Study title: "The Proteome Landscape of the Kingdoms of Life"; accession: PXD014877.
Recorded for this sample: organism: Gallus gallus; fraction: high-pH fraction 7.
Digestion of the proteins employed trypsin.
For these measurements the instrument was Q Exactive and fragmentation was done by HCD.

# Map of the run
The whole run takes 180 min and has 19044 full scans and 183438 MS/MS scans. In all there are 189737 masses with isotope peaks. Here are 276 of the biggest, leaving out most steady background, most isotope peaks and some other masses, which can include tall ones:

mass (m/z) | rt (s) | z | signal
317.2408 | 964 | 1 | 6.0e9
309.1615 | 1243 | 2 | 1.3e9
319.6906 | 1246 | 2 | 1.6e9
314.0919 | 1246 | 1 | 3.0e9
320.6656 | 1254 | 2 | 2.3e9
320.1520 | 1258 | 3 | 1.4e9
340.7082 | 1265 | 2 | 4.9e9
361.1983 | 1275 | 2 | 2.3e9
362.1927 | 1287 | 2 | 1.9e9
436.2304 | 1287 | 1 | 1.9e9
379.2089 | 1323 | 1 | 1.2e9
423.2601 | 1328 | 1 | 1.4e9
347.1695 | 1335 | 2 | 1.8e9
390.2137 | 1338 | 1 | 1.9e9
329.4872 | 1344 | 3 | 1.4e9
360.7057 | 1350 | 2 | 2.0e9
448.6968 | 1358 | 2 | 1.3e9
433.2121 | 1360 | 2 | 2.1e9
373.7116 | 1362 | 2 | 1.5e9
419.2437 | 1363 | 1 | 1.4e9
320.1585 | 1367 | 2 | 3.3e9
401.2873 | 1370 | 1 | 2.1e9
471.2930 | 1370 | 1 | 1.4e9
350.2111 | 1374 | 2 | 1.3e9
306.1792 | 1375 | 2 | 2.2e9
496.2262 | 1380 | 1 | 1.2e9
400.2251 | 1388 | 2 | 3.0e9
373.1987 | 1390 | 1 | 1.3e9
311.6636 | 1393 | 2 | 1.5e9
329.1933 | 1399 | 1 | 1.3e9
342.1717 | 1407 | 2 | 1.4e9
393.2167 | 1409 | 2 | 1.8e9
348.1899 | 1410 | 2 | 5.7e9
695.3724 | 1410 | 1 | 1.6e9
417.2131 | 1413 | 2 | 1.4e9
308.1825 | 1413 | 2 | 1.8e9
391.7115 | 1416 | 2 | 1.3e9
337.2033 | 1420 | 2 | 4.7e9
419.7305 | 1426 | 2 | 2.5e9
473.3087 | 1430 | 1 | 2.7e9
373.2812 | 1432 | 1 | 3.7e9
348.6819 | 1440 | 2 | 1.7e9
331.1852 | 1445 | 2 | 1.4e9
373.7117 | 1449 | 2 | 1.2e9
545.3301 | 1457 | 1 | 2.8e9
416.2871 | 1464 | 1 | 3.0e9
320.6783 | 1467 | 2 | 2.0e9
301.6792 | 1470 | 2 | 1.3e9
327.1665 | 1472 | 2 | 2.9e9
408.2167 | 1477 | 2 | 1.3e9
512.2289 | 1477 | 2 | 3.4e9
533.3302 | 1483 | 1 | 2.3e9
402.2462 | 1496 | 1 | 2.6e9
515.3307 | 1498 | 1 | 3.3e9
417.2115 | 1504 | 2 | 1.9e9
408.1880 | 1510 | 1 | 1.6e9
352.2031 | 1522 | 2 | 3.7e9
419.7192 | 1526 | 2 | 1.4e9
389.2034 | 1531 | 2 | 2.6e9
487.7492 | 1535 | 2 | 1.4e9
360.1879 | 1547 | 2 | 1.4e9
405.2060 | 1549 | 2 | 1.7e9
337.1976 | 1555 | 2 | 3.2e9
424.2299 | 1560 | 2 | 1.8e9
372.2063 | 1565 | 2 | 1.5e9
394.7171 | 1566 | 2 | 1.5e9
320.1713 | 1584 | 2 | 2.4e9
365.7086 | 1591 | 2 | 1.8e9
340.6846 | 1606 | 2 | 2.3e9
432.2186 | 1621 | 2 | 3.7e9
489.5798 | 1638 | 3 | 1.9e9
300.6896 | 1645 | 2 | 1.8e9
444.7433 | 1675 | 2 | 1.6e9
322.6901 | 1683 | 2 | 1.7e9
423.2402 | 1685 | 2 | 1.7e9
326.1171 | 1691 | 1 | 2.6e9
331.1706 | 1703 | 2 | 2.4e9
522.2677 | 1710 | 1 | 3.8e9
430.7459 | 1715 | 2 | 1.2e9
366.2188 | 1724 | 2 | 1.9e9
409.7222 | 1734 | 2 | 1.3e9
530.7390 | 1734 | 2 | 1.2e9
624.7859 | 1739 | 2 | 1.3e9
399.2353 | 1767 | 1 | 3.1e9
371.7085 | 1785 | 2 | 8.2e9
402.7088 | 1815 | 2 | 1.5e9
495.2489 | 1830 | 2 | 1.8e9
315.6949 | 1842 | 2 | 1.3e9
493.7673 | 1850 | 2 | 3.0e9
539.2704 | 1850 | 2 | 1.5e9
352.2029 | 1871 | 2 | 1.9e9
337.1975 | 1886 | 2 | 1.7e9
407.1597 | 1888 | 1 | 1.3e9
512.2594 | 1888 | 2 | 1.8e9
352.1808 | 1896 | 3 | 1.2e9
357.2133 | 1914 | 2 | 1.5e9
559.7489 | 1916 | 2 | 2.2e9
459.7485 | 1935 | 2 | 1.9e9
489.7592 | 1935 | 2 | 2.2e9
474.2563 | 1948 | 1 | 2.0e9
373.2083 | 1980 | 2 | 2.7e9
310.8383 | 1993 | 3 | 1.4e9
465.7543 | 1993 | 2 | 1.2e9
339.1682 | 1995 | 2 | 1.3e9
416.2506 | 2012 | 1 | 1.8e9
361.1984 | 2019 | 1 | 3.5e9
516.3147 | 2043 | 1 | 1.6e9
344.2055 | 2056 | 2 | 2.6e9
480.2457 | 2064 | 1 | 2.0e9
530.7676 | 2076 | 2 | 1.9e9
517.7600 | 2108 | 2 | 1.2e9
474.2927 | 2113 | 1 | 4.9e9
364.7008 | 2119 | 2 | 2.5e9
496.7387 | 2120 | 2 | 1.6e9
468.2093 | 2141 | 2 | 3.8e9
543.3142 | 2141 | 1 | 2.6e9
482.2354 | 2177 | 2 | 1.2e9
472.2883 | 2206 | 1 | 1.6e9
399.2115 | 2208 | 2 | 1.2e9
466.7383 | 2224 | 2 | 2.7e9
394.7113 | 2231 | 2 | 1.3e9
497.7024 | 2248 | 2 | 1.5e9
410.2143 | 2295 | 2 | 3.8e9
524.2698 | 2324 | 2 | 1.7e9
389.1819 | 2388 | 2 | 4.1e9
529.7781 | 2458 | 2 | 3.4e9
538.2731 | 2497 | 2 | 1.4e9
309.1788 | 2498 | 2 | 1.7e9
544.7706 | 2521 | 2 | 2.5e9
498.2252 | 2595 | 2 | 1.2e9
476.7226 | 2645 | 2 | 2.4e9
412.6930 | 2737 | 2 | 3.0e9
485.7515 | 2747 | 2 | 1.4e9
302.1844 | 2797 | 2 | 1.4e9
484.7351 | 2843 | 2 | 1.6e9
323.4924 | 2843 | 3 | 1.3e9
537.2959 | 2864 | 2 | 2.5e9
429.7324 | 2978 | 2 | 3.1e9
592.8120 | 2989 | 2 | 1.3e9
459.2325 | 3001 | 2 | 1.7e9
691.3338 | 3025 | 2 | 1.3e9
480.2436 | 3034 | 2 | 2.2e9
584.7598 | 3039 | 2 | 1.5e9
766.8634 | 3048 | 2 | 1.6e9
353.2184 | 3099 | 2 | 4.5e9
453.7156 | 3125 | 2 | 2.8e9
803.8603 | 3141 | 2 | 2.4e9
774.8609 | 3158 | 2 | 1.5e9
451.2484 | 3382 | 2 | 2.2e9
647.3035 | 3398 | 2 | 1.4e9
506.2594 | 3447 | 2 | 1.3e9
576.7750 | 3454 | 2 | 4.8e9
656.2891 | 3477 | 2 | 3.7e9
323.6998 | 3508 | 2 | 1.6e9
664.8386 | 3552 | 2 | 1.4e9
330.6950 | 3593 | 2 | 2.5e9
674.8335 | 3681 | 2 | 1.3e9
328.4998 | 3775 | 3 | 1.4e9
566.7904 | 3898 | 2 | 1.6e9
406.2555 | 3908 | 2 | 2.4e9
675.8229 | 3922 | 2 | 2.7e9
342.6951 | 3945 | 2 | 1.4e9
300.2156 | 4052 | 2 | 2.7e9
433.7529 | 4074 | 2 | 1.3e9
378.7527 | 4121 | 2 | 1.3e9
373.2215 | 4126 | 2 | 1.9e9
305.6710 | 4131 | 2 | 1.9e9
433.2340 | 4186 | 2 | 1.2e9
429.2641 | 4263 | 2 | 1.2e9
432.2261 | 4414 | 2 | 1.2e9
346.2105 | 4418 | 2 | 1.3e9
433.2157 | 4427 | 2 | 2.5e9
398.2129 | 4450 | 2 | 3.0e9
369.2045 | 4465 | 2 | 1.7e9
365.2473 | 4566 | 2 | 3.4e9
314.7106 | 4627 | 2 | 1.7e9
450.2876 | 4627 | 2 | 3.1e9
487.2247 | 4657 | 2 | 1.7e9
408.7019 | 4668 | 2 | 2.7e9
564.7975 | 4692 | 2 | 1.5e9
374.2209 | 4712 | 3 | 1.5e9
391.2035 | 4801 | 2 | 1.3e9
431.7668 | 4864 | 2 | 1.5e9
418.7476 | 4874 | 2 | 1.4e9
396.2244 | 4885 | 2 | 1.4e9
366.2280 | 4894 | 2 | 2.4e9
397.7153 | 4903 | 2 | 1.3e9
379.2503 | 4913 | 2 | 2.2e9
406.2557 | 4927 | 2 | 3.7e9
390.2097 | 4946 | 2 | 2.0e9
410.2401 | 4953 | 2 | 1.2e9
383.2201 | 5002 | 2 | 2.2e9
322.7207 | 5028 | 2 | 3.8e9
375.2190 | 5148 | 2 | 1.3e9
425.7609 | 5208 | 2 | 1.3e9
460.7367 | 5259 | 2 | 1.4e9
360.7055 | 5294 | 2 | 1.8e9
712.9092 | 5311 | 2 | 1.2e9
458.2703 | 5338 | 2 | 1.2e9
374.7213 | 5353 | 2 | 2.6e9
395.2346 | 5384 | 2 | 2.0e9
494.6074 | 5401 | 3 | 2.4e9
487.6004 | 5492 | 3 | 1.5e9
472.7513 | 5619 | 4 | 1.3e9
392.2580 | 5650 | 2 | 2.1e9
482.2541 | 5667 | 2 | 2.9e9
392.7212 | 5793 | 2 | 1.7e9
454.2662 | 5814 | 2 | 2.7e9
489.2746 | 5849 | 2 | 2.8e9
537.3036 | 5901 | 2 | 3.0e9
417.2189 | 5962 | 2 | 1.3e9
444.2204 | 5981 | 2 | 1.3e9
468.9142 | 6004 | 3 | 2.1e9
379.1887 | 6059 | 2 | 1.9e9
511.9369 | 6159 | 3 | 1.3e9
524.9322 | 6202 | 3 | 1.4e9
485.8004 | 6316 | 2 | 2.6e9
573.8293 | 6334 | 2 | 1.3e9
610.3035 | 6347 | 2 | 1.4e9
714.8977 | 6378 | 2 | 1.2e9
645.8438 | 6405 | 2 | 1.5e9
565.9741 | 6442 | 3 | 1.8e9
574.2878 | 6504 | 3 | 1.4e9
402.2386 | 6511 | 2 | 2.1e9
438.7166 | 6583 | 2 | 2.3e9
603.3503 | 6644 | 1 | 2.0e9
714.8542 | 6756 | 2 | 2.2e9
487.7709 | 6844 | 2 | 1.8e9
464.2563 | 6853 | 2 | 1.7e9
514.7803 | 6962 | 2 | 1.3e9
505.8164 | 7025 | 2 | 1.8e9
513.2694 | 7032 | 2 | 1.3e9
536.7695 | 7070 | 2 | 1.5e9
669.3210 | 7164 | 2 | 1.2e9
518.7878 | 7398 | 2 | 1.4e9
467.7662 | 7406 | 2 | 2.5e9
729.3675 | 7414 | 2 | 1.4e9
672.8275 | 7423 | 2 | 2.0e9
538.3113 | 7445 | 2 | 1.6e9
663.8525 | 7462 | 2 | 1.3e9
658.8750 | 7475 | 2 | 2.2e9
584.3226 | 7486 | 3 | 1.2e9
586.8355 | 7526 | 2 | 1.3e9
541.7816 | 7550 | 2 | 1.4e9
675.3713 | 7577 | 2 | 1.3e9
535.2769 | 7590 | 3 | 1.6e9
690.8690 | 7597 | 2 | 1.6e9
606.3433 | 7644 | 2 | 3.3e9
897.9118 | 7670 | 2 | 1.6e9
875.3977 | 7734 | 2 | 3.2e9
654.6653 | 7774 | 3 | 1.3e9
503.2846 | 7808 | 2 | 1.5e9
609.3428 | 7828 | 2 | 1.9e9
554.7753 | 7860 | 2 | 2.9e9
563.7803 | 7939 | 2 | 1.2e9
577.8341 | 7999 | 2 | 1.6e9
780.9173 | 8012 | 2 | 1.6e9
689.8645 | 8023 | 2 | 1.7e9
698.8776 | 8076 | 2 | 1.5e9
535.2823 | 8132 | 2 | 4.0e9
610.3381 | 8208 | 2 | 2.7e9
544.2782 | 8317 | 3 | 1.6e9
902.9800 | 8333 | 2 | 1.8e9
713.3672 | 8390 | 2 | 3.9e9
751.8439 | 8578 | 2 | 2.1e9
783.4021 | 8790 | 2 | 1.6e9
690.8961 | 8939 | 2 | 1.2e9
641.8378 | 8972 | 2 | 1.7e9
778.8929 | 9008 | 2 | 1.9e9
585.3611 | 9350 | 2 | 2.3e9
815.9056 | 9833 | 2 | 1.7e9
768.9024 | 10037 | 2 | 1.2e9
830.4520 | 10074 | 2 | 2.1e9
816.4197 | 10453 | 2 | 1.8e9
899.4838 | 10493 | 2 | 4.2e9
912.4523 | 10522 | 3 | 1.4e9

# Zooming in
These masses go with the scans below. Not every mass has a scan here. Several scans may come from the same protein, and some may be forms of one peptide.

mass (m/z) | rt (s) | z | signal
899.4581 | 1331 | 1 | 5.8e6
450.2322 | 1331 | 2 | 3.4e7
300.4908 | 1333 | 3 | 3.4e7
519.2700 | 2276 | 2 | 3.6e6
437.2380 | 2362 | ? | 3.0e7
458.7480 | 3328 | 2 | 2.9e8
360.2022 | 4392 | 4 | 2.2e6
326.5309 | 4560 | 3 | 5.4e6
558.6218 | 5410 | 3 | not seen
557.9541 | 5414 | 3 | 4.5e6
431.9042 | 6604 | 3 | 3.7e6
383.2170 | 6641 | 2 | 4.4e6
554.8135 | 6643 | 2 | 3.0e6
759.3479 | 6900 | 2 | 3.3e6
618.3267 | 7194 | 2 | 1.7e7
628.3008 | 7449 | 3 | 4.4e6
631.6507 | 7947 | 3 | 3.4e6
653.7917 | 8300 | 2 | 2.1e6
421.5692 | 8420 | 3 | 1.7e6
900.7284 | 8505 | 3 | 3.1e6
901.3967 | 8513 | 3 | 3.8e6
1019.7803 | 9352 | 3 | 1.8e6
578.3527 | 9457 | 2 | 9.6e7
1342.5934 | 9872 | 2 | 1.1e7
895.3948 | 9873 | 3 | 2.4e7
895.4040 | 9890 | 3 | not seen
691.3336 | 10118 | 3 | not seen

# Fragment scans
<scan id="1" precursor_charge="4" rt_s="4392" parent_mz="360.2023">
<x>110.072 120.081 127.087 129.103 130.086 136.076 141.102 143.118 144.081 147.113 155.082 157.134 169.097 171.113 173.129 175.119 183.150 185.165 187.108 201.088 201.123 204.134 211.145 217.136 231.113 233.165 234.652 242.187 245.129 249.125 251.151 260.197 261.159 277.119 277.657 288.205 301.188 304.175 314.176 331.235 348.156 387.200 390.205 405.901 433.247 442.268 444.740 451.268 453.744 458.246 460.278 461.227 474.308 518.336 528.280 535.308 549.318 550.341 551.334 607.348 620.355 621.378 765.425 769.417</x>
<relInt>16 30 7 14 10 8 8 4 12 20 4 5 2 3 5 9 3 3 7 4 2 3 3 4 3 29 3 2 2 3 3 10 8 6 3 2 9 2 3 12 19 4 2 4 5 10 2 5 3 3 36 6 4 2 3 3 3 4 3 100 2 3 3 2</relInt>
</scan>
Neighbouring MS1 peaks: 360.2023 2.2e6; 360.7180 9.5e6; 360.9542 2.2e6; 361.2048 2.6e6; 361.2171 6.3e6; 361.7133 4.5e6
Sequence: K[Carbamidomethyl]QM[Oxidation]VIDVLHPGK
Est. probability: 35%
Close rivals: [Carbamidomethyl]-KQM[Oxidation]VIDVLHPGK - 30%
Matched peaks (first sequence): [(147.113, "y1"), (204.134, "y2"), (301.188, "y3"), (551.334, "y5"), (765.425, "y7"), (314.176, "b2"), (461.227, "b3"), (231.113, "b3^2+"), (129.103, "y1-18"), (130.086, "y1-17"), (187.108, "y2-17"), (110.072, "H immonium")]

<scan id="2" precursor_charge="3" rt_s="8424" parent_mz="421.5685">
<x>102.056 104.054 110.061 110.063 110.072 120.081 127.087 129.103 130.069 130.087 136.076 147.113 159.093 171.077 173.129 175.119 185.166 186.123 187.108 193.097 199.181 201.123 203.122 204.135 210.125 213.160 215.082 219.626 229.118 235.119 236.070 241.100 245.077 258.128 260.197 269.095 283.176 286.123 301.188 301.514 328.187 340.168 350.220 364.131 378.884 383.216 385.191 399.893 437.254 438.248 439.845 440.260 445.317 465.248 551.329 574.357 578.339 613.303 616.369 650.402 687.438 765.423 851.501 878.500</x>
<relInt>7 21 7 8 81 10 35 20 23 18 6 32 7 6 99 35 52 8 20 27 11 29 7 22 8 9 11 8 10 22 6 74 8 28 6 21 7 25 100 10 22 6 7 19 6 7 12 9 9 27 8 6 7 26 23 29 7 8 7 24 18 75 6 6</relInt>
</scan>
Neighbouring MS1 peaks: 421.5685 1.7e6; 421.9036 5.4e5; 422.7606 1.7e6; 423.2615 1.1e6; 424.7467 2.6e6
Sequence: [Delta:H(2)C(2)]-QMVIDVLHPGK
Est. probability: 85%
Matched peaks: [(147.113, "y1"), (204.135, "y2"), (301.188, "y3"), (438.248, "y4"), (219.626, "y4^2+"), (551.329, "y5"), (650.402, "y6"), (765.423, "y7"), (383.216, "y7^2+"), (878.500, "y8"), (286.123, "b2"), (385.191, "b3"), (613.303, "b5"), (129.103, "y1-18"), (130.087, "y1-17"), (186.123, "y2-18"), (187.108, "y2-17"), (283.176, "y3-18"), (269.095, "b2-17"), (127.087, "a1"), (258.128, "a2"), (185.166, "int(VI-28)"), (201.123, "int(ID-28)"), (213.160, "int(VI)"), (229.118, "int(ID)"), (235.119, "int(HP)"), (328.187, "int(VID)"), (350.220, "int(VLH)"), (465.248, "int(DVLH)"), (104.054, "M immonium"), (110.072, "H immonium")]

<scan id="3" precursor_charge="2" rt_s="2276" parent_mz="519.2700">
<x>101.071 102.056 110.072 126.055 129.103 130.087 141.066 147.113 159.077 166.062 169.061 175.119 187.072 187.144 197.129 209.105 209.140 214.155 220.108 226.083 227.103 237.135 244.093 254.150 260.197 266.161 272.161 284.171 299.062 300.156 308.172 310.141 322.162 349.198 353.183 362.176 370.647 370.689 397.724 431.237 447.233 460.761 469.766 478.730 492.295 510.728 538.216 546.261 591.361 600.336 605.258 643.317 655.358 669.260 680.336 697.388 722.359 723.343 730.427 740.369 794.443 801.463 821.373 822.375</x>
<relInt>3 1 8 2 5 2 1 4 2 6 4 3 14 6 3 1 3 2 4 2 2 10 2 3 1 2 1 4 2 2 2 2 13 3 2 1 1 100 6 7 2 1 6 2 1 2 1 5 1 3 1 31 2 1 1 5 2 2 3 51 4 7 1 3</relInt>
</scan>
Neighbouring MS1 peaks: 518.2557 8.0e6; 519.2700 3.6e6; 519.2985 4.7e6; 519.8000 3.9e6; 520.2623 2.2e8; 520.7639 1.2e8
Sequence: GEGPPPGIGEK
Est. probability: 45%
Matched peaks: [(147.113, "y1"), (600.336, "y6"), (697.388, "y7"), (349.198, "y7^2+"), (794.443, "y8"), (397.724, "y8^2+"), (187.072, "b2"), (244.093, "b3"), (129.103, "y1-18"), (130.087, "y1-17"), (169.061, "b2-18"), (226.083, "b3-18"), (159.077, "a2"), (102.056, "E immonium")]
Another precursor seems to contribute: EGIPPDQQR/2 at m/z 520.26, with y1 175.119, b3 300.156, y3 431.237, y4 546.261, y5 643.317, y6 740.369

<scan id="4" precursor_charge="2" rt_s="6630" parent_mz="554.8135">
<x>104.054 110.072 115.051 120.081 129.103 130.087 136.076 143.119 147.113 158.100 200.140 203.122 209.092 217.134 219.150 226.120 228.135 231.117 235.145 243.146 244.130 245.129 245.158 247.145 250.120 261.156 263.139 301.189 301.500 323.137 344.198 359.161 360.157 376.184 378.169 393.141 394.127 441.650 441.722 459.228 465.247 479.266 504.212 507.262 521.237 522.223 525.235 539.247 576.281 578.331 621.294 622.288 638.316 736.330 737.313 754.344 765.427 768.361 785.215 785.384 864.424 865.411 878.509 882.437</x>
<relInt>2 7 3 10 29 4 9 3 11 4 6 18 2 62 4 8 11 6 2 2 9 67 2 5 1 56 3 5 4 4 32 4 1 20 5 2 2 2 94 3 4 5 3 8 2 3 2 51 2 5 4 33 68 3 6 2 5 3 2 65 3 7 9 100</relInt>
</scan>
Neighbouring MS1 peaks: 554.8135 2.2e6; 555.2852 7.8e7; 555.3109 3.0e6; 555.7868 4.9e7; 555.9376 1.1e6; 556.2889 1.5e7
Sequence: MVIDVLHPGK
Est. probability: 40%
Matched peaks: [(147.113, "y1"), (301.189, "y3"), (765.427, "y7"), (878.509, "y8"), (231.117, "b2"), (344.198, "b3"), (459.228, "b4"), (129.103, "y1-18"), (130.087, "y1-17"), (203.122, "a2"), (104.054, "M immonium"), (110.072, "H immonium")]

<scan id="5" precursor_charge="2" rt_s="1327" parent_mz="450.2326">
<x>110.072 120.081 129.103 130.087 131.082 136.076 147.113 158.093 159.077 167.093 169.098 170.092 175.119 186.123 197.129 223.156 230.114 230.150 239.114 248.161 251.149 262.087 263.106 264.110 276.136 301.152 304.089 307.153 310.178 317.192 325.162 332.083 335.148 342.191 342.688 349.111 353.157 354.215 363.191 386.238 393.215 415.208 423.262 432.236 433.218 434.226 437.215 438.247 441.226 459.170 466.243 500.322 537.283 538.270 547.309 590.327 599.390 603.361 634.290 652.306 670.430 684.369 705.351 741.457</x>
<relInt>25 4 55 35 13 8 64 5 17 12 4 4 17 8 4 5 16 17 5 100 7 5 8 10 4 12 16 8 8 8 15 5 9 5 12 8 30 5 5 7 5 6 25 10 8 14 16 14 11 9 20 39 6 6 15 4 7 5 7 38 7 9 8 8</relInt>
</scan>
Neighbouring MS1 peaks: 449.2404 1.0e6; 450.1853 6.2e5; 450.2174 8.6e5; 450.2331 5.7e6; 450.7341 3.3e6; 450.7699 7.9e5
Sequence: GGTHIADTK
Est. probability: 99%
Matched peaks: [(147.113, "y1"), (248.161, "y2"), (363.191, "y3"), (434.226, "y4"), (547.309, "y5"), (684.369, "y6"), (342.688, "y6^2+"), (393.215, "y7^2+"), (353.157, "b4"), (466.243, "b5"), (537.283, "b6"), (652.306, "b7"), (129.103, "y1-18"), (130.087, "y1-17"), (230.150, "y2-18"), (335.148, "b4-18"), (634.290, "b7-18"), (325.162, "a4"), (438.247, "a5"), (441.226, "prec-18^2+"), (131.082, "int(GT-28)"), (159.077, "int(GT)"), (223.156, "int(HI-28)"), (239.114, "int(TH)"), (251.149, "int(HI)"), (437.215, "int(HIAD)"), (110.072, "H immonium")]

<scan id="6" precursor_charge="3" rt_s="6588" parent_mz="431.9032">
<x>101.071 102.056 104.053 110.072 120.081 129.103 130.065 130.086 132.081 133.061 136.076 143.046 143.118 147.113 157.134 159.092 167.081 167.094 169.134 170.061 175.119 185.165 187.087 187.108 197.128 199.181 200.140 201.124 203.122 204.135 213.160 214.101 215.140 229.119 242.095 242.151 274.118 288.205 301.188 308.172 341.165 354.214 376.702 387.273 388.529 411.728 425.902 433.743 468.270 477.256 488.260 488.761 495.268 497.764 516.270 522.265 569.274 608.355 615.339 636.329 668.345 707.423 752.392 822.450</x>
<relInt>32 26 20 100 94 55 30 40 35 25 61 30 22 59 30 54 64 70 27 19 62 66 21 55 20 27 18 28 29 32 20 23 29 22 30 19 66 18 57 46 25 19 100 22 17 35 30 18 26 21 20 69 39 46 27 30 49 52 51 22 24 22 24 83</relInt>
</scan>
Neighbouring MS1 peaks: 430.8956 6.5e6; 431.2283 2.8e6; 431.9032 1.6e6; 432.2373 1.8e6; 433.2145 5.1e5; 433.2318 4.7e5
Compared with scan 2, this peptide measures about 31.00 Da heavier. Shared peaks include that scan's y1, y2 and y3.
Sequence: QMVIDVLH[Carbamidomethyl]PGK
Est. probability: 90%
Matched peaks: [(147.113, "y1"), (204.135, "y2"), (301.188, "y3"), (495.268, "y4"), (608.355, "y5"), (707.423, "y6"), (354.214, "y6^2+"), (822.450, "y7"), (411.728, "y7^2+"), (468.270, "y8^2+"), (129.103, "y1-18"), (130.086, "y1-17"), (187.108, "y2-17"), (477.256, "y4-18"), (242.095, "b2-18"), (341.165, "b3-18"), (569.274, "b5-18"), (668.345, "b6-18"), (488.260, "b8-18^2+"), (101.071, "a1"), (425.902, "prec-18^3+"), (522.265, "int(DVLH[Carbamidomethyl])"), (104.053, "M immonium"), (110.072, "H immonium")]

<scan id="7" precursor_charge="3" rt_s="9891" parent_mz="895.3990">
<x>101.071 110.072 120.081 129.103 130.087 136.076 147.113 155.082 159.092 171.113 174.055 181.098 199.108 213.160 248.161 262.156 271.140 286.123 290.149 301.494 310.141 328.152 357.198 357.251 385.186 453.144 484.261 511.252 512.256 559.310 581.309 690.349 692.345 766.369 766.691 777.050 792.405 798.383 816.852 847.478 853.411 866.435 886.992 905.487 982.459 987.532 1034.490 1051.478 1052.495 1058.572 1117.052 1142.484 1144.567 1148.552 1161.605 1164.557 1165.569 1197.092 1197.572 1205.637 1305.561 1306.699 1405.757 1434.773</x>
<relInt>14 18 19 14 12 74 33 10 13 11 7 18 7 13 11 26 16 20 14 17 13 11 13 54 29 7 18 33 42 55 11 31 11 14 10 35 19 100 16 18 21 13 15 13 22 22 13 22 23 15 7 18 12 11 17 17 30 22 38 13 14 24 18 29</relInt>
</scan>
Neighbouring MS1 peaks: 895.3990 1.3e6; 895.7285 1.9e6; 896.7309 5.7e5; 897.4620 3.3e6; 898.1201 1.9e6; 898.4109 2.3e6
Sequence: VLYC[Carbamidomethyl]GVC[Carbamidomethyl]SLPTEYC[Carbamidomethyl]EYMPDVTK
Est. probability: 99%
Matched peaks: [(147.113, "y1"), (248.161, "y2"), (559.310, "y5"), (690.349, "y6"), (853.411, "y7"), (982.459, "y8"), (1142.484, "y9"), (1305.561, "y10"), (816.852, "y13^2+"), (213.160, "b2"), (692.345, "b6"), (1052.495, "b9"), (129.103, "y1-18"), (130.087, "y1-17"), (1034.490, "b9-18"), (310.141, "int(PTE-18)"), (328.152, "int(PTE)"), (453.144, "int(EYC[Carbamidomethyl])"), (136.076, "Y immonium")]

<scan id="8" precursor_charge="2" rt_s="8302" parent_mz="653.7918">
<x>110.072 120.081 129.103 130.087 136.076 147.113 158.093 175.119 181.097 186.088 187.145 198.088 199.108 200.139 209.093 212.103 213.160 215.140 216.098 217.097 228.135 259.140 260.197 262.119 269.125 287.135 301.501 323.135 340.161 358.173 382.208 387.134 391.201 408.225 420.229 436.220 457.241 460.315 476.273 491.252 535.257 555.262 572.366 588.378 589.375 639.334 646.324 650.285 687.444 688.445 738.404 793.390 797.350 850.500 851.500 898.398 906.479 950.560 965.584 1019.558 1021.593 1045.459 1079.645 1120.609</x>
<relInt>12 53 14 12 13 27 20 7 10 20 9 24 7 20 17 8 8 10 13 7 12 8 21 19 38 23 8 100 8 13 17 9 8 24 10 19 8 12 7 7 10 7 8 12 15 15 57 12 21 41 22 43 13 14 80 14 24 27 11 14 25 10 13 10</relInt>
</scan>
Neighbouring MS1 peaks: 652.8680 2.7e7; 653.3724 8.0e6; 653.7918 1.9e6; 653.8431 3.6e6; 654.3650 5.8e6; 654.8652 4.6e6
Sequence: FNFTFN[Deamidated]C[Carbamidomethyl]DIK
Est. probability: 98%
Matched peaks: [(147.113, "y1"), (260.197, "y2"), (535.257, "y4"), (650.285, "y5"), (797.350, "y6"), (898.398, "y7"), (1045.459, "y8"), (262.119, "b2"), (129.103, "y1-18"), (130.087, "y1-17"), (120.081, "F immonium")]

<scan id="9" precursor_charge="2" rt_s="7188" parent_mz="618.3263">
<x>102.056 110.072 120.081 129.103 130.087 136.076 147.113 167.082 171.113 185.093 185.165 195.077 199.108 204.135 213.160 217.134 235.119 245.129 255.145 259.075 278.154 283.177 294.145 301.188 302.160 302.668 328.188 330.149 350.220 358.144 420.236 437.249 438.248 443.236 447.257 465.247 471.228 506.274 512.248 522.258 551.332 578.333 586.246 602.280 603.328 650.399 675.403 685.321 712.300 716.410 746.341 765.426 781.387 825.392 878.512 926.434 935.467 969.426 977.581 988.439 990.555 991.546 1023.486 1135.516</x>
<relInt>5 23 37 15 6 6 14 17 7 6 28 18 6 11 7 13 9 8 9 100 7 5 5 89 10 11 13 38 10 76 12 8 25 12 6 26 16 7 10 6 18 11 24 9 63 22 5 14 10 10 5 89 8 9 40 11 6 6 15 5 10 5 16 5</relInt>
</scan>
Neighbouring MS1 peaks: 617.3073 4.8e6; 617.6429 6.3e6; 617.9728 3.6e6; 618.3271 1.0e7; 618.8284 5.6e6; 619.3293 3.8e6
Against scan 6, this peptide measures about 58.05 Da lighter. The peaks in common include that scan's y1, y2 and y3.
Sequence: Q[Ammonia-loss]M[Oxidation]VIDVLHPGK
Est. probability: 85%
Matched peaks: [(147.113, "y1"), (204.135, "y2"), (301.188, "y3"), (438.248, "y4"), (551.332, "y5"), (650.399, "y6"), (765.426, "y7"), (878.512, "y8"), (977.581, "y9"), (259.075, "b2"), (358.144, "b3"), (471.228, "b4"), (685.321, "b6"), (935.467, "b8"), (129.103, "y1-18"), (130.087, "y1-17"), (283.177, "y3-18"), (420.236, "y4-18"), (195.077, "b2-64"), (294.145, "b3-64"), (522.258, "b5-64"), (781.387, "b7-17"), (330.149, "a3"), (443.236, "a4"), (185.165, "int(VI-28)"), (213.160, "int(VI)"), (235.119, "int(HP)"), (328.188, "int(VID)"), (350.220, "int(VLH)"), (465.247, "int(DVLH)"), (110.072, "H immonium")]

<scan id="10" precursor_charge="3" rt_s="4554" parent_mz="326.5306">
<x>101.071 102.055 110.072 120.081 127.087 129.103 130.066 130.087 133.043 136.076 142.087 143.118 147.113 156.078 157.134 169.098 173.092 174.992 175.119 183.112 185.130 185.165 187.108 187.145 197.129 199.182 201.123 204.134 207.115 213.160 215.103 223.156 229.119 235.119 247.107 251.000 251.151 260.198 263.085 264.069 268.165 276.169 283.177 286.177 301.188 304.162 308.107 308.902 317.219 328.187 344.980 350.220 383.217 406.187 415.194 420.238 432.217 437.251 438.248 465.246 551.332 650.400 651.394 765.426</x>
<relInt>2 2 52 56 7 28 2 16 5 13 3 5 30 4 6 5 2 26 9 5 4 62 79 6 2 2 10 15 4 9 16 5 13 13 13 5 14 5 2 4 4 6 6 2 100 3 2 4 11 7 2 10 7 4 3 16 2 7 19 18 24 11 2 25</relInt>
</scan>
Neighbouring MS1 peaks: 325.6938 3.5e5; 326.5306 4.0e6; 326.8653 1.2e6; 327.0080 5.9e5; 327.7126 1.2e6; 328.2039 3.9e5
Against scan 6, this peptide measures about 316.12 Da lighter. Recurring here: that scan's y1, y2 and y3.
Sequence: VIDVLHPGK
Est. probability: 99%
Matched peaks: [(147.113, "y1"), (204.134, "y2"), (301.188, "y3"), (438.248, "y4"), (551.332, "y5"), (276.169, "y5^2+"), (650.400, "y6"), (765.426, "y7"), (383.217, "y7^2+"), (213.160, "b2"), (328.187, "b3"), (129.103, "y1-18"), (130.087, "y1-17"), (187.108, "y2-17"), (283.177, "y3-18"), (420.238, "y4-18"), (185.165, "a2"), (201.123, "int(ID-28)"), (215.103, "int(DV)"), (223.156, "int(LH-28)"), (229.119, "int(ID)"), (235.119, "int(HP)"), (251.151, "int(LH)"), (350.220, "int(VLH)"), (465.246, "int(DVLH)"), (110.072, "H immonium")]

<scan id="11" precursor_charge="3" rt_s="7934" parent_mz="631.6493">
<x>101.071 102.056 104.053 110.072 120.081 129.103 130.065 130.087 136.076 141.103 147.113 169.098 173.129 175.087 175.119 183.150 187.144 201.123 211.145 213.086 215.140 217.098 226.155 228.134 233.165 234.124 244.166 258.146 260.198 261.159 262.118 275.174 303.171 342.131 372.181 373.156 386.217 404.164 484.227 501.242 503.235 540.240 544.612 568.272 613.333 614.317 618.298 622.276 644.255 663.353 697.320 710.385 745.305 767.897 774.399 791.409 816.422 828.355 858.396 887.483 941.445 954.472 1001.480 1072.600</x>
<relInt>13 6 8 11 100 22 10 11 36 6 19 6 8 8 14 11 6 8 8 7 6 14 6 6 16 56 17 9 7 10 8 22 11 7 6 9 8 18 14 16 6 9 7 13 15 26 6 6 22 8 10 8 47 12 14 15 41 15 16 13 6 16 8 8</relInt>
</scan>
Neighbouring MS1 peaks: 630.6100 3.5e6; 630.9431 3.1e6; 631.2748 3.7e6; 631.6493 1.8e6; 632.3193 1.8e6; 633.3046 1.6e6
Sequence: NFPDEFAK[Carbamidomethyl]LTVENSPK
Est. probability: 90%
Matched peaks: [(147.113, "y1"), (244.166, "y2"), (774.399, "y7"), (887.483, "y8"), (1072.600, "y9"), (767.897, "y13^2+"), (816.422, "y14^2+"), (544.612, "y14^3+"), (262.118, "b2"), (129.103, "y1-18"), (130.087, "y1-17"), (226.155, "y2-18"), (234.124, "a2"), (342.131, "int(PDE)"), (102.056, "E immonium"), (120.081, "F immonium")]

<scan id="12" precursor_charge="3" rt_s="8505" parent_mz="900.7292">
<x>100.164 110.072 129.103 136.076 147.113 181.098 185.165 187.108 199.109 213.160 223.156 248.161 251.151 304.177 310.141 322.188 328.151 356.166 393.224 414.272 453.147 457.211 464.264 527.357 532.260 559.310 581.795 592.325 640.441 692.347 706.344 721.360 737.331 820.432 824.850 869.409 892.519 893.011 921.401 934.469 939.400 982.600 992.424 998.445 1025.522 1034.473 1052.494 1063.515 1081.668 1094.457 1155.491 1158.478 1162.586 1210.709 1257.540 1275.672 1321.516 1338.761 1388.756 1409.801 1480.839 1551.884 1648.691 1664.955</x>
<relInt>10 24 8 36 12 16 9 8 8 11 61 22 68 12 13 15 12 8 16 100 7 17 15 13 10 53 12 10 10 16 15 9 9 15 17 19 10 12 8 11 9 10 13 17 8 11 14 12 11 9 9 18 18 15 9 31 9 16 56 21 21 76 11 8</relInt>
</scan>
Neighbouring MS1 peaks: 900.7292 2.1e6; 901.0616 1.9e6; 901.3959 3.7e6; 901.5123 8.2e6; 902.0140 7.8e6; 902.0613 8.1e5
Compared with scan 7, the neutral mass is about 15.99 Da heavier. The peaks in common include that scan's b2, b6, b9, y1, y2 and y5. Moved by the same mass, divided by the ion's charge: scan 7's y6 to 706.344, y7 to 869.409, y8 to 998.445, y9 to 1158.478, y13^2+ to 824.850.
Sequence: VLYC[Carbamidomethyl]GVC[Carbamidomethyl]SLPTEYC[Carbamidomethyl]EYM[Oxidation]PDVTK
Est. probability: 99%
Matched peaks: [(147.113, "y1"), (248.161, "y2"), (559.310, "y5"), (706.344, "y6"), (869.409, "y7"), (998.445, "y8"), (1158.478, "y9"), (1648.691, "y13"), (824.850, "y13^2+"), (213.160, "b2"), (692.347, "b6"), (939.400, "b8"), (1052.494, "b9"), (129.103, "y1-18"), (921.401, "b8-18"), (1034.473, "b9-18"), (185.165, "a2"), (310.141, "int(PTE-18)"), (328.151, "int(PTE)"), (453.147, "int(EYC[Carbamidomethyl])"), (136.076, "Y immonium")]

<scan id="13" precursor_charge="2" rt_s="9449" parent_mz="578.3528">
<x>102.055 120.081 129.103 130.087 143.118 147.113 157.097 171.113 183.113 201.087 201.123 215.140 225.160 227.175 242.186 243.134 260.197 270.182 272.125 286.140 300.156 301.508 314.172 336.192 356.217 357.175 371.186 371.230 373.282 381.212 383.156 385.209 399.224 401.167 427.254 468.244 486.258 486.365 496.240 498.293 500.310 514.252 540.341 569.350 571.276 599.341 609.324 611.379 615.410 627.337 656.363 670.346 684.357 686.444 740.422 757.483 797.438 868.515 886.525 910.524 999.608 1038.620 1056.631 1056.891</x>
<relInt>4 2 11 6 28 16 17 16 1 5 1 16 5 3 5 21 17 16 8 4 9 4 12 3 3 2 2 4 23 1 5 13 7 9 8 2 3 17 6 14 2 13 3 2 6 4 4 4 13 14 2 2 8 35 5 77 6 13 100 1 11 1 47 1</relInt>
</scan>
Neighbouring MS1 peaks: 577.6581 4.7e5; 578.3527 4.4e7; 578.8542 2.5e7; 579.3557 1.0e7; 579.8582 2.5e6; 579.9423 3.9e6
Sequence: VGIEAAEILLK
Est. probability: 99%
Matched peaks: [(147.113, "y1"), (260.197, "y2"), (373.282, "y3"), (486.365, "y4"), (615.410, "y5"), (686.444, "y6"), (757.483, "y7"), (886.525, "y8"), (999.608, "y9"), (500.310, "y9^2+"), (1056.631, "y10"), (157.097, "b2"), (270.182, "b3"), (399.224, "b4"), (670.346, "b7"), (130.087, "y1-17"), (868.515, "y8-18"), (1038.620, "y10-18"), (381.212, "b4-18"), (129.103, "a2"), (242.186, "a3"), (371.230, "a4"), (569.350, "prec-18^2+"), (143.118, "int(GI-28)"), (171.113, "int(GI)"), (201.087, "int(EA)"), (215.140, "int(IE-28)"), (227.175, "int(IL)"), (243.134, "int(IE)"), (272.125, "int(EAA)"), (300.156, "int(GIE)"), (314.172, "int(IEA)"), (356.217, "int(EIL)"), (385.209, "int(IEAA)"), (401.167, "int(EAAE)"), (427.254, "int(AEIL)"), (102.055, "E immonium")]

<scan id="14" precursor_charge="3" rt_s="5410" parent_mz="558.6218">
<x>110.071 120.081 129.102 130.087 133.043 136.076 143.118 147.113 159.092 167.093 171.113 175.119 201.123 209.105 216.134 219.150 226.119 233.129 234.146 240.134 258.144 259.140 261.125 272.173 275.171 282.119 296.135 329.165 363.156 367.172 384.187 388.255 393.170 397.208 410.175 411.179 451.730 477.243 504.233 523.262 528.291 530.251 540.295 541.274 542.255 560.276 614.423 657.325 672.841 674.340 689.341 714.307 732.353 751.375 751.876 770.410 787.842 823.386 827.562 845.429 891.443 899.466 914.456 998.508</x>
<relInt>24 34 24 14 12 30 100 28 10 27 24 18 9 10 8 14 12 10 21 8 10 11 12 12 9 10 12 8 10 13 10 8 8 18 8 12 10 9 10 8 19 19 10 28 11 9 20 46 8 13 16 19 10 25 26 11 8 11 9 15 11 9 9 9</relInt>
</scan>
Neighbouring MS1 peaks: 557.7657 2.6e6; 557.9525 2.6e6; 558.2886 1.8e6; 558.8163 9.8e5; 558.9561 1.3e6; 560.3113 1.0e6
Sequence: GLSAHAHVELPYYSK picked at isotope +2
Est. probability: 99%
Matched peaks: [(147.113, "y1"), (234.146, "y2"), (397.208, "y3"), (560.276, "y4"), (657.325, "y5"), (329.165, "y5^2+"), (770.410, "y6"), (899.466, "y7"), (998.508, "y8"), (751.375, "y13^2+"), (171.113, "b2"), (258.144, "b3"), (674.340, "b7"), (451.730, "b9^2+"), (129.102, "y1-18"), (130.087, "y1-17"), (216.134, "y2-18"), (542.255, "y4-18"), (240.134, "b3-18"), (143.118, "a2"), (201.123, "int(LS)"), (209.105, "int(AH)"), (233.129, "int(PY-28)"), (261.125, "int(PY)"), (296.135, "int(SAH)"), (367.172, "int(SAHA)"), (110.071, "H immonium"), (136.076, "Y immonium"), (751.876, "y13^2+ 13C")]

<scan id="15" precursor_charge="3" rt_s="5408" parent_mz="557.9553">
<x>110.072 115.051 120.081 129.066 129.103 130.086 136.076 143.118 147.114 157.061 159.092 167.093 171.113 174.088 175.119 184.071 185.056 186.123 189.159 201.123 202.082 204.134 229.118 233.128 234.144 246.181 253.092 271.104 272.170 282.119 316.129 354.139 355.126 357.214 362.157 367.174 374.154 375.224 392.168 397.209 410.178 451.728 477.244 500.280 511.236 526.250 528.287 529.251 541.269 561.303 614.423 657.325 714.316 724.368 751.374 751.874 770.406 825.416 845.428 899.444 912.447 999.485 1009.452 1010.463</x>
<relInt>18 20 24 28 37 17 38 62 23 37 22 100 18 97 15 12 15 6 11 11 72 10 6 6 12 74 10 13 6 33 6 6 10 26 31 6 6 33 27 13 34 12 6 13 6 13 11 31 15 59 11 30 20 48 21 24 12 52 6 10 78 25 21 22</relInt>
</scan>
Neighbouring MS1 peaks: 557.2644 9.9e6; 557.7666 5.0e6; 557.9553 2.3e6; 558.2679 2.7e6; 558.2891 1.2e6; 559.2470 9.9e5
Sequence: GLSAHAHVELPYYSK
Est. probability: 99%
Matched peaks: [(147.114, "y1"), (234.144, "y2"), (397.209, "y3"), (657.325, "y5"), (770.406, "y6"), (899.444, "y7"), (751.374, "y13^2+"), (171.113, "b2"), (451.728, "b9^2+"), (129.103, "y1-18"), (130.086, "y1-17"), (143.118, "a2"), (110.072, "H immonium"), (136.076, "Y immonium"), (751.874, "y13^2+ 13C")]

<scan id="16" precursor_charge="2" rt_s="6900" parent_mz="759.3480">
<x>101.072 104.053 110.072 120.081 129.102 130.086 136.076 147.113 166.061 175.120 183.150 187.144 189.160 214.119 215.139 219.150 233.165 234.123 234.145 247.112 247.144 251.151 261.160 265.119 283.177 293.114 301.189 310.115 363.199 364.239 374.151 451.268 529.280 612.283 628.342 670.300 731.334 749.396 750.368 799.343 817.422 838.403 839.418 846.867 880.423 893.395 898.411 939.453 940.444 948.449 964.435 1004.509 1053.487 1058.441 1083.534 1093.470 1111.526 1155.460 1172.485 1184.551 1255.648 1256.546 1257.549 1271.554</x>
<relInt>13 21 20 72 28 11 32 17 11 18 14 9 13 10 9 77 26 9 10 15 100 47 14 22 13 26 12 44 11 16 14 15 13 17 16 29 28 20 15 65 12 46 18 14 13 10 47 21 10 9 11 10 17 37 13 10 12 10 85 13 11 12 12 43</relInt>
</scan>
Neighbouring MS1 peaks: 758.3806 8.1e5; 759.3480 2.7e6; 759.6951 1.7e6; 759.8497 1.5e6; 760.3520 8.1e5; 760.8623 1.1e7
Sequence: VFVNC[Carbamidomethyl]VEC[Carbamidomethyl]FTSR
Est. probability: 99%
Matched peaks: [(175.120, "y1"), (363.199, "y3"), (670.300, "y5"), (799.343, "y6"), (898.411, "y7"), (1058.441, "y8"), (1172.485, "y9"), (1271.554, "y10"), (247.144, "b2"), (1256.546, "b10"), (1155.460, "y9-17"), (219.150, "a2"), (214.119, "int(VN)"), (374.151, "int(VNC[Carbamidomethyl])"), (120.081, "F immonium"), (1257.549, "b10 13C")]

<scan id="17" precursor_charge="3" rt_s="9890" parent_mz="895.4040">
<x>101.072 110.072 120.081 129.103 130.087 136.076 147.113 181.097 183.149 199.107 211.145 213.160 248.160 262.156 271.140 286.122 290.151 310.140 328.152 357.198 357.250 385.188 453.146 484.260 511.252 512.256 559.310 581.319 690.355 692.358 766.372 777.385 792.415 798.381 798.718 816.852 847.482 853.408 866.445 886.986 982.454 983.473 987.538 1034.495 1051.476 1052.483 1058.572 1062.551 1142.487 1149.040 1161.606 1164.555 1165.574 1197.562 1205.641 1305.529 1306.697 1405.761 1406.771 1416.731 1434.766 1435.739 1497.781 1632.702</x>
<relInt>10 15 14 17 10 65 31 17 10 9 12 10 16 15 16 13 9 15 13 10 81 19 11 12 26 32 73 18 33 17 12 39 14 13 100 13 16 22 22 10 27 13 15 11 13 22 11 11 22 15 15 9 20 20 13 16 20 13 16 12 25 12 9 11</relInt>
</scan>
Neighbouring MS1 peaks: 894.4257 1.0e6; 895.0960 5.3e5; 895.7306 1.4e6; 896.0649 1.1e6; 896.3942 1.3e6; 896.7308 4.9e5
Same precursor as scan 7 and at about the same time. Recurring here: that scan's y1, y2, y5, y6, y7, y8, y9 and y13^2+.
Sequence: VLYC[Carbamidomethyl]GVC[Carbamidomethyl]SLPTEYC[Carbamidomethyl]EYMPDVTK
Est. probability: 90%
Matched peaks: [(147.113, "y1"), (248.160, "y2"), (559.310, "y5"), (690.355, "y6"), (853.408, "y7"), (982.454, "y8"), (1142.487, "y9"), (1305.529, "y10"), (1632.702, "y13"), (816.852, "y13^2+"), (213.160, "b2"), (1052.483, "b9"), (129.103, "y1-18"), (130.087, "y1-17"), (1034.495, "b9-18"), (310.140, "int(PTE-18)"), (328.152, "int(PTE)"), (453.146, "int(EYC[Carbamidomethyl])"), (136.076, "Y immonium")]

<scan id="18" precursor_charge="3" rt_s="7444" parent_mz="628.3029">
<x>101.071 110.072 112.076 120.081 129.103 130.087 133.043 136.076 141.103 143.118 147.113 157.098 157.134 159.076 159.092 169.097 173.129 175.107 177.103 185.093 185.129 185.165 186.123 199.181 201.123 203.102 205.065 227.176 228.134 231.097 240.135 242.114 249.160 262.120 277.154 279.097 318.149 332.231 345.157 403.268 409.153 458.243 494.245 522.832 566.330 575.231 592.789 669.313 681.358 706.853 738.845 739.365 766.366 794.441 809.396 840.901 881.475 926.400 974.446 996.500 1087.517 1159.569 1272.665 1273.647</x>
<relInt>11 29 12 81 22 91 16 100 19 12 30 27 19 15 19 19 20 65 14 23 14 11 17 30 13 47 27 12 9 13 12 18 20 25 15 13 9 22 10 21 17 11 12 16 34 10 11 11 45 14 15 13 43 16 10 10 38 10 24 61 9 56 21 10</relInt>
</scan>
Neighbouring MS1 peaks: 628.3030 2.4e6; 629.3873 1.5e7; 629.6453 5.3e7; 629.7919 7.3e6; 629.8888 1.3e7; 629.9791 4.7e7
Sequence: TTGFGM[Oxidation]IYDSLDYAK[Carbamidomethyl]K
Est. probability: 90%
Matched peaks: [(147.113, "y1"), (332.231, "y2"), (403.268, "y3"), (566.330, "y4"), (681.358, "y5"), (794.441, "y6"), (881.475, "y7"), (996.500, "y8"), (1159.569, "y9"), (840.901, "y14^2+"), (203.102, "b2"), (129.103, "y1-18"), (130.087, "y1-17"), (185.093, "b2-18"), (242.114, "b3-18"), (175.107, "a2"), (159.076, "int(TG)"), (173.129, "int(SL-28)"), (201.123, "int(SL)"), (205.065, "int(GM[Oxidation])"), (249.160, "int(IY-28)"), (262.120, "int(GFG)"), (277.154, "int(IY)"), (279.097, "int(YD)"), (318.149, "int(GM[Oxidation]I)"), (409.153, "int(GFGM[Oxidation])"), (120.081, "F immonium"), (136.076, "Y immonium")]

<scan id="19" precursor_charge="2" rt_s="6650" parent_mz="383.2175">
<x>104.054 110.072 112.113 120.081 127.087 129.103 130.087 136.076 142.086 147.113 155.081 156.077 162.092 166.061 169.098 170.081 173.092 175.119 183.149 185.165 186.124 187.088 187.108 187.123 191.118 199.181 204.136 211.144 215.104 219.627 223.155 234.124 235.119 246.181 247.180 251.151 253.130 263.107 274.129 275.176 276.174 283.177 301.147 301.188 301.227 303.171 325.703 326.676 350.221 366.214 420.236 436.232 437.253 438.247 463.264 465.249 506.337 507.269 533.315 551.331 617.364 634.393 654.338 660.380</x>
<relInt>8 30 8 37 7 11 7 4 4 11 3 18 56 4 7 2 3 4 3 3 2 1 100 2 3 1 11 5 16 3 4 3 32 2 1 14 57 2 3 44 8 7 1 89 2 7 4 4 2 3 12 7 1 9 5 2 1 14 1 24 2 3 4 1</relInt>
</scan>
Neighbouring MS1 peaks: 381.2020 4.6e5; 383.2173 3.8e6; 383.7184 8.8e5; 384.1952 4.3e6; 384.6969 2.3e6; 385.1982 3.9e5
Compared with scan 10, the neutral mass is about 212.15 Da lighter. Shared peaks include scan 10's y1, y2, y3, y4 and y5.
Sequence: DVLHPGK
Est. probability: 95%
Matched peaks: [(147.113, "y1"), (204.136, "y2"), (301.188, "y3"), (438.247, "y4"), (219.627, "y4^2+"), (551.331, "y5"), (325.703, "y6^2+"), (215.104, "b2"), (465.249, "b4"), (129.103, "y1-18"), (130.087, "y1-17"), (186.124, "y2-18"), (283.177, "y3-18"), (420.236, "y4-18"), (187.108, "a2"), (437.253, "a4"), (127.087, "int(PG-28)"), (155.081, "int(PG)"), (223.155, "int(LH-28)"), (235.119, "int(HP)"), (251.151, "int(LH)"), (350.221, "int(VLH)"), (110.072, "H immonium")]

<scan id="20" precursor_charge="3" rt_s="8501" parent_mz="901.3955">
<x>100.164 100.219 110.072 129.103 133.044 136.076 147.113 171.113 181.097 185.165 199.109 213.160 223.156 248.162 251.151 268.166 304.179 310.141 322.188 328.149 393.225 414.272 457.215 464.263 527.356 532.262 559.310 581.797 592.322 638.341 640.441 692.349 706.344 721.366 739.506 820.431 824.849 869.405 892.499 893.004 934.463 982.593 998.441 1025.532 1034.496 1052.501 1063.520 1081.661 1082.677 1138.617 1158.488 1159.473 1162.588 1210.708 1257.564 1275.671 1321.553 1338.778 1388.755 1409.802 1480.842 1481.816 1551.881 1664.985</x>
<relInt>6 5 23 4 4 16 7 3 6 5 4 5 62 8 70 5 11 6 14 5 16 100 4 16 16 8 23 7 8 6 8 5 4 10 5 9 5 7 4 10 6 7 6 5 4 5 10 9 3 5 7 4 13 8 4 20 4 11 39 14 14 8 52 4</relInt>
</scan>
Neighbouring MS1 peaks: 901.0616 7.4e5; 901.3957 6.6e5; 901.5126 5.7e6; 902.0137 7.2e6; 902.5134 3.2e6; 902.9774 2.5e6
Sequence: VLYC[Carbamidomethyl]GVC[Carbamidomethyl]SLPTEYC[Carbamidomethyl]EYM[Oxidation]PDVTK picked at isotope +2
Est. probability: 90%
Matched peaks: [(147.113, "y1"), (248.162, "y2"), (559.310, "y5"), (706.344, "y6"), (869.405, "y7"), (998.441, "y8"), (1158.488, "y9"), (1321.553, "y10"), (824.849, "y13^2+"), (213.160, "b2"), (692.349, "b6"), (1052.501, "b9"), (129.103, "y1-18"), (1034.496, "b9-18"), (185.165, "a2"), (133.044, "C(cam) immonium"), (136.076, "Y immonium")]

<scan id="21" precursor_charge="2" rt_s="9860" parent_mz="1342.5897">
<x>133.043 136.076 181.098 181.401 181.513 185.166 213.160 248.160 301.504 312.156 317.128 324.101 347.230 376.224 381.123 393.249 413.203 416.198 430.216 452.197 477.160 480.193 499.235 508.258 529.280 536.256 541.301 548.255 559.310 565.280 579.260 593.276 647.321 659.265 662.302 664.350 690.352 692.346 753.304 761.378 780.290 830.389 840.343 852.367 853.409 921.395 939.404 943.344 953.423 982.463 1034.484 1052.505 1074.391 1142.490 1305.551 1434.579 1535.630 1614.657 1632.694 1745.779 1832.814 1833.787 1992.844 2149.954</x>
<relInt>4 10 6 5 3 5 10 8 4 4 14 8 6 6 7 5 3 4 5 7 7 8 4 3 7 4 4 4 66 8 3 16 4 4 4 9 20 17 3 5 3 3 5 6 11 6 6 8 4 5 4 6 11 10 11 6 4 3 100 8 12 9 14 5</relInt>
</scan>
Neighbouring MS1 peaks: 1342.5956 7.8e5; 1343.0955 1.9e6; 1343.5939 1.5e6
Same neutral mass as scan 7, at another charge. Shared peaks include that scan's b9, y2, y5, y6, y7, y8, y9 and y10.
Sequence: VLYC[Carbamidomethyl]GVC[Carbamidomethyl]SLPTEYC[Carbamidomethyl]EYMPDVTK
Est. probability: 99%
Matched peaks: [(248.160, "y2"), (347.230, "y3"), (559.310, "y5"), (690.352, "y6"), (853.409, "y7"), (982.463, "y8"), (1142.490, "y9"), (1305.551, "y10"), (1434.579, "y11"), (1535.630, "y12"), (1632.694, "y13"), (1745.779, "y14"), (1832.814, "y15"), (1992.844, "y16"), (213.160, "b2"), (376.224, "b3"), (536.256, "b4"), (593.276, "b5"), (692.346, "b6"), (852.367, "b7"), (939.404, "b8"), (1052.505, "b9"), (541.301, "y5-18"), (921.395, "b8-18"), (1034.484, "b9-18"), (185.166, "a2"), (508.258, "a4"), (565.280, "a5"), (664.350, "a6"), (312.156, "int(PDV)"), (317.128, "int(C[Carbamidomethyl]GV)"), (324.101, "int(YC[Carbamidomethyl])"), (381.123, "int(YC[Carbamidomethyl]G)"), (413.203, "int(PDVT)"), (477.160, "int(C[Carbamidomethyl]GVC[Carbamidomethyl])"), (480.193, "int(YC[Carbamidomethyl]GV)"), (780.290, "int(PTEYC[Carbamidomethyl]E)"), (133.043, "C(cam) immonium"), (136.076, "Y immonium")]

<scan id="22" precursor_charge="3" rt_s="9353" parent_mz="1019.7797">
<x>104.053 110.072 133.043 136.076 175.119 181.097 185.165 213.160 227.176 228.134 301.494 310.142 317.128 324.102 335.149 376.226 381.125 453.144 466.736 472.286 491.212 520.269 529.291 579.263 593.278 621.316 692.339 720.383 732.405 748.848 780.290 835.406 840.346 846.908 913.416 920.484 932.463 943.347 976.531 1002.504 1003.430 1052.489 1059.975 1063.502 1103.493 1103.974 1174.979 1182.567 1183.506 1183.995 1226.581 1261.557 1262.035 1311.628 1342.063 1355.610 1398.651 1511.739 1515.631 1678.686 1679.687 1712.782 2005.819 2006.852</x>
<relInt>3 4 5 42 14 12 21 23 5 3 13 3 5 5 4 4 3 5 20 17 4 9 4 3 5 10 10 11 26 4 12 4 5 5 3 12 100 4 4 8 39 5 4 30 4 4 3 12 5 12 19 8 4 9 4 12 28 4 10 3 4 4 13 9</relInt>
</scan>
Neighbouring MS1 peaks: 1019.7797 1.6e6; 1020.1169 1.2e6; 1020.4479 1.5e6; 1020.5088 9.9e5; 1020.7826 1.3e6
Relative to scan 17, the neutral mass is about 373.13 Da heavier. The peaks in common include that scan's b2 and b9. Shifted by that mass: scan 17's y6 to 1063.502 (y8 here), y8 to 1355.610 (y10 here), y9 to 1515.631 (y11 here), y10 to 1678.686 (y12 here), y13 to 2005.819 (y15 here).
Sequence: VLYC[Carbamidomethyl]GVC[Carbamidomethyl]SLPTEYC[Carbamidomethyl]EYMPDVTK[Carbamidomethyl]C[Carbamidomethyl]R
Est. probability: 90%
Matched peaks: [(175.119, "y1"), (335.149, "y2"), (520.269, "y3"), (621.316, "y4"), (720.383, "y5"), (835.406, "y6"), (932.463, "y7"), (466.736, "y7^2+"), (1063.502, "y8"), (1226.581, "y9"), (1355.610, "y10"), (1515.631, "y11"), (1678.686, "y12"), (2005.819, "y15"), (1003.430, "y15^2+"), (1059.975, "y16^2+"), (1103.493, "y17^2+"), (1183.506, "y18^2+"), (1261.557, "y20^2+"), (213.160, "b2"), (376.226, "b3"), (593.278, "b5"), (692.339, "b6"), (1052.489, "b9"), (1174.979, "y18-17^2+"), (185.165, "a2"), (317.128, "int(C[Carbamidomethyl]GV)"), (324.102, "int(YC[Carbamidomethyl])"), (381.125, "int(YC[Carbamidomethyl]G)"), (453.144, "int(EYC[Carbamidomethyl])"), (491.212, "int(PTEY)"), (780.290, "int(PTEYC[Carbamidomethyl]E)"), (104.053, "M immonium"), (133.043, "C(cam) immonium"), (136.076, "Y immonium"), (1679.687, "y12 13C")]

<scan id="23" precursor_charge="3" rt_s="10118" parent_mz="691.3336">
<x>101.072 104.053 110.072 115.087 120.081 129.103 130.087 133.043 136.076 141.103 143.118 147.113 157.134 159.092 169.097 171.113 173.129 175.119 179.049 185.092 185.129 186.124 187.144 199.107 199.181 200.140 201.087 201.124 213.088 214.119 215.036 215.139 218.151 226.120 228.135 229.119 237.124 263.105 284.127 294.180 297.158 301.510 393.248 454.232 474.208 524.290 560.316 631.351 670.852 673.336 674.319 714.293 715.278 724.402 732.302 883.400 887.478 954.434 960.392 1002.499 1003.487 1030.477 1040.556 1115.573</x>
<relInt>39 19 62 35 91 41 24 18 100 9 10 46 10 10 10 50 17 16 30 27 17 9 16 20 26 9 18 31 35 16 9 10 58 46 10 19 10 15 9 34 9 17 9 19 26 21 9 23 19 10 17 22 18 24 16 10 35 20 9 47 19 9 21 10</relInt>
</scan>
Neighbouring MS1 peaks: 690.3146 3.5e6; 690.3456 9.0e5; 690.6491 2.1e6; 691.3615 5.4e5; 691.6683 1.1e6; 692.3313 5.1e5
Sequence: GGTNAEMAPQIDYTVMVFK
Est. probability: 99%
Matched peaks: [(147.113, "y1"), (294.180, "y2"), (393.248, "y3"), (524.290, "y4"), (724.402, "y6"), (887.478, "y7"), (1002.499, "y8"), (1115.573, "y9"), (670.852, "y11^2+"), (732.302, "b8"), (129.103, "y1-18"), (130.087, "y1-17"), (714.293, "b8-18"), (715.278, "b8-17"), (297.158, "int(APQ)"), (454.232, "int(PQID)"), (101.072, "Q immonium"), (104.053, "M immonium"), (120.081, "F immonium"), (136.076, "Y immonium")]

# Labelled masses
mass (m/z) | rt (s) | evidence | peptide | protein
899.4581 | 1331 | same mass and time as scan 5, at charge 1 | GGTHIADTK | RTCA
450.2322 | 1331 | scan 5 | GGTHIADTK | RTCA
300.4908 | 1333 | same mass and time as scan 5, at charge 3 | GGTHIADTK | RTCA
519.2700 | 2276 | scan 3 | GEGPPPGIGEK (only a guess) | -
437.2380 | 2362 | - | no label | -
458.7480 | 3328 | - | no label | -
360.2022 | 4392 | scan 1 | K[Carbamidomethyl]QM[Oxidation]VIDVLHPGK (only a guess) | RPS24, if the peptide is right
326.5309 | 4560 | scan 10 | VIDVLHPGK | RPS24
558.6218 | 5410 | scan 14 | GLSAHAHVELPYYSK picked at isotope +2 | ORC5
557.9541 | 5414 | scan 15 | GLSAHAHVELPYYSK | ORC5
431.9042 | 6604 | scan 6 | QMVIDVLH[Carbamidomethyl]PGK | RPS24
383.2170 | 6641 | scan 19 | DVLHPGK | RPS24
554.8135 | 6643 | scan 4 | MVIDVLHPGK (only a guess) | RPS24, if the peptide is right
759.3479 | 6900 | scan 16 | VFVNC[Carbamidomethyl]VEC[Carbamidomethyl]FTSR | ORC5
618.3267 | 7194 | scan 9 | Q[Ammonia-loss]M[Oxidation]VIDVLHPGK | RPS24
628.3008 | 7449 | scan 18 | TTGFGM[Oxidation]IYDSLDYAK[Carbamidomethyl]K | RPS24
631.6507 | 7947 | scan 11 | NFPDEFAK[Carbamidomethyl]LTVENSPK | DENR
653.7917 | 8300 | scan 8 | FNFTFN[Deamidated]C[Carbamidomethyl]DIK | RTCA
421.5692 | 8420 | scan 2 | [Delta:H(2)C(2)]-QMVIDVLHPGK | RPS24
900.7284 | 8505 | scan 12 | VLYC[Carbamidomethyl]GVC[Carbamidomethyl]SLPTEYC[Carbamidomethyl]EYM[Oxidation]PDVTK | DENR
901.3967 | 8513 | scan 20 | VLYC[Carbamidomethyl]GVC[Carbamidomethyl]SLPTEYC[Carbamidomethyl]EYM[Oxidation]PDVTK picked at isotope +2 | DENR
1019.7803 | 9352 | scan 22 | VLYC[Carbamidomethyl]GVC[Carbamidomethyl]SLPTEYC[Carbamidomethyl]EYMPDVTK[Carbamidomethyl]C[Carbamidomethyl]R | DENR
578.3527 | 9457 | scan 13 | VGIEAAEILLK | RTCA
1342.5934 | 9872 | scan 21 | VLYC[Carbamidomethyl]GVC[Carbamidomethyl]SLPTEYC[Carbamidomethyl]EYMPDVTK | DENR
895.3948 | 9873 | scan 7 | VLYC[Carbamidomethyl]GVC[Carbamidomethyl]SLPTEYC[Carbamidomethyl]EYMPDVTK | DENR
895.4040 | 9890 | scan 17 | VLYC[Carbamidomethyl]GVC[Carbamidomethyl]SLPTEYC[Carbamidomethyl]EYMPDVTK | DENR
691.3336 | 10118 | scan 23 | GGTNAEMAPQIDYTVMVFK | RTCA

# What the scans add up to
- Scans 2, 6, 9, 10, 18 and 19: 4 peptides of Small ribosomal subunit protein eS24 (RPS24, P62847, Homo sapiens). These scans cover residues 22-32 and 69-84 of its 133 residues. Scans 1 and 4 may belong here too.
- Scans 5, 8, 13 and 23: 4 peptides of RNA 3'-terminal phosphate cyclase (RTCA, A0A8V0ZP45). These scans cover residues 94-102, 131-149, 155-164 and 281-291 of its 373 residues.
- Scans 7, 11, 12, 17, 20, 21 and 22: 3 peptides of Density-regulated protein (DENR, Q5ZJ39). These scans cover residues 31-54 and 60-75 of its 198 residues.
- Scans 14, 15 and 16: 2 peptides of Origin recognition complex subunit 5 (ORC5, A0A8V0Y3N9). These scans cover residues 72-83 and 305-319 of its 453 residues.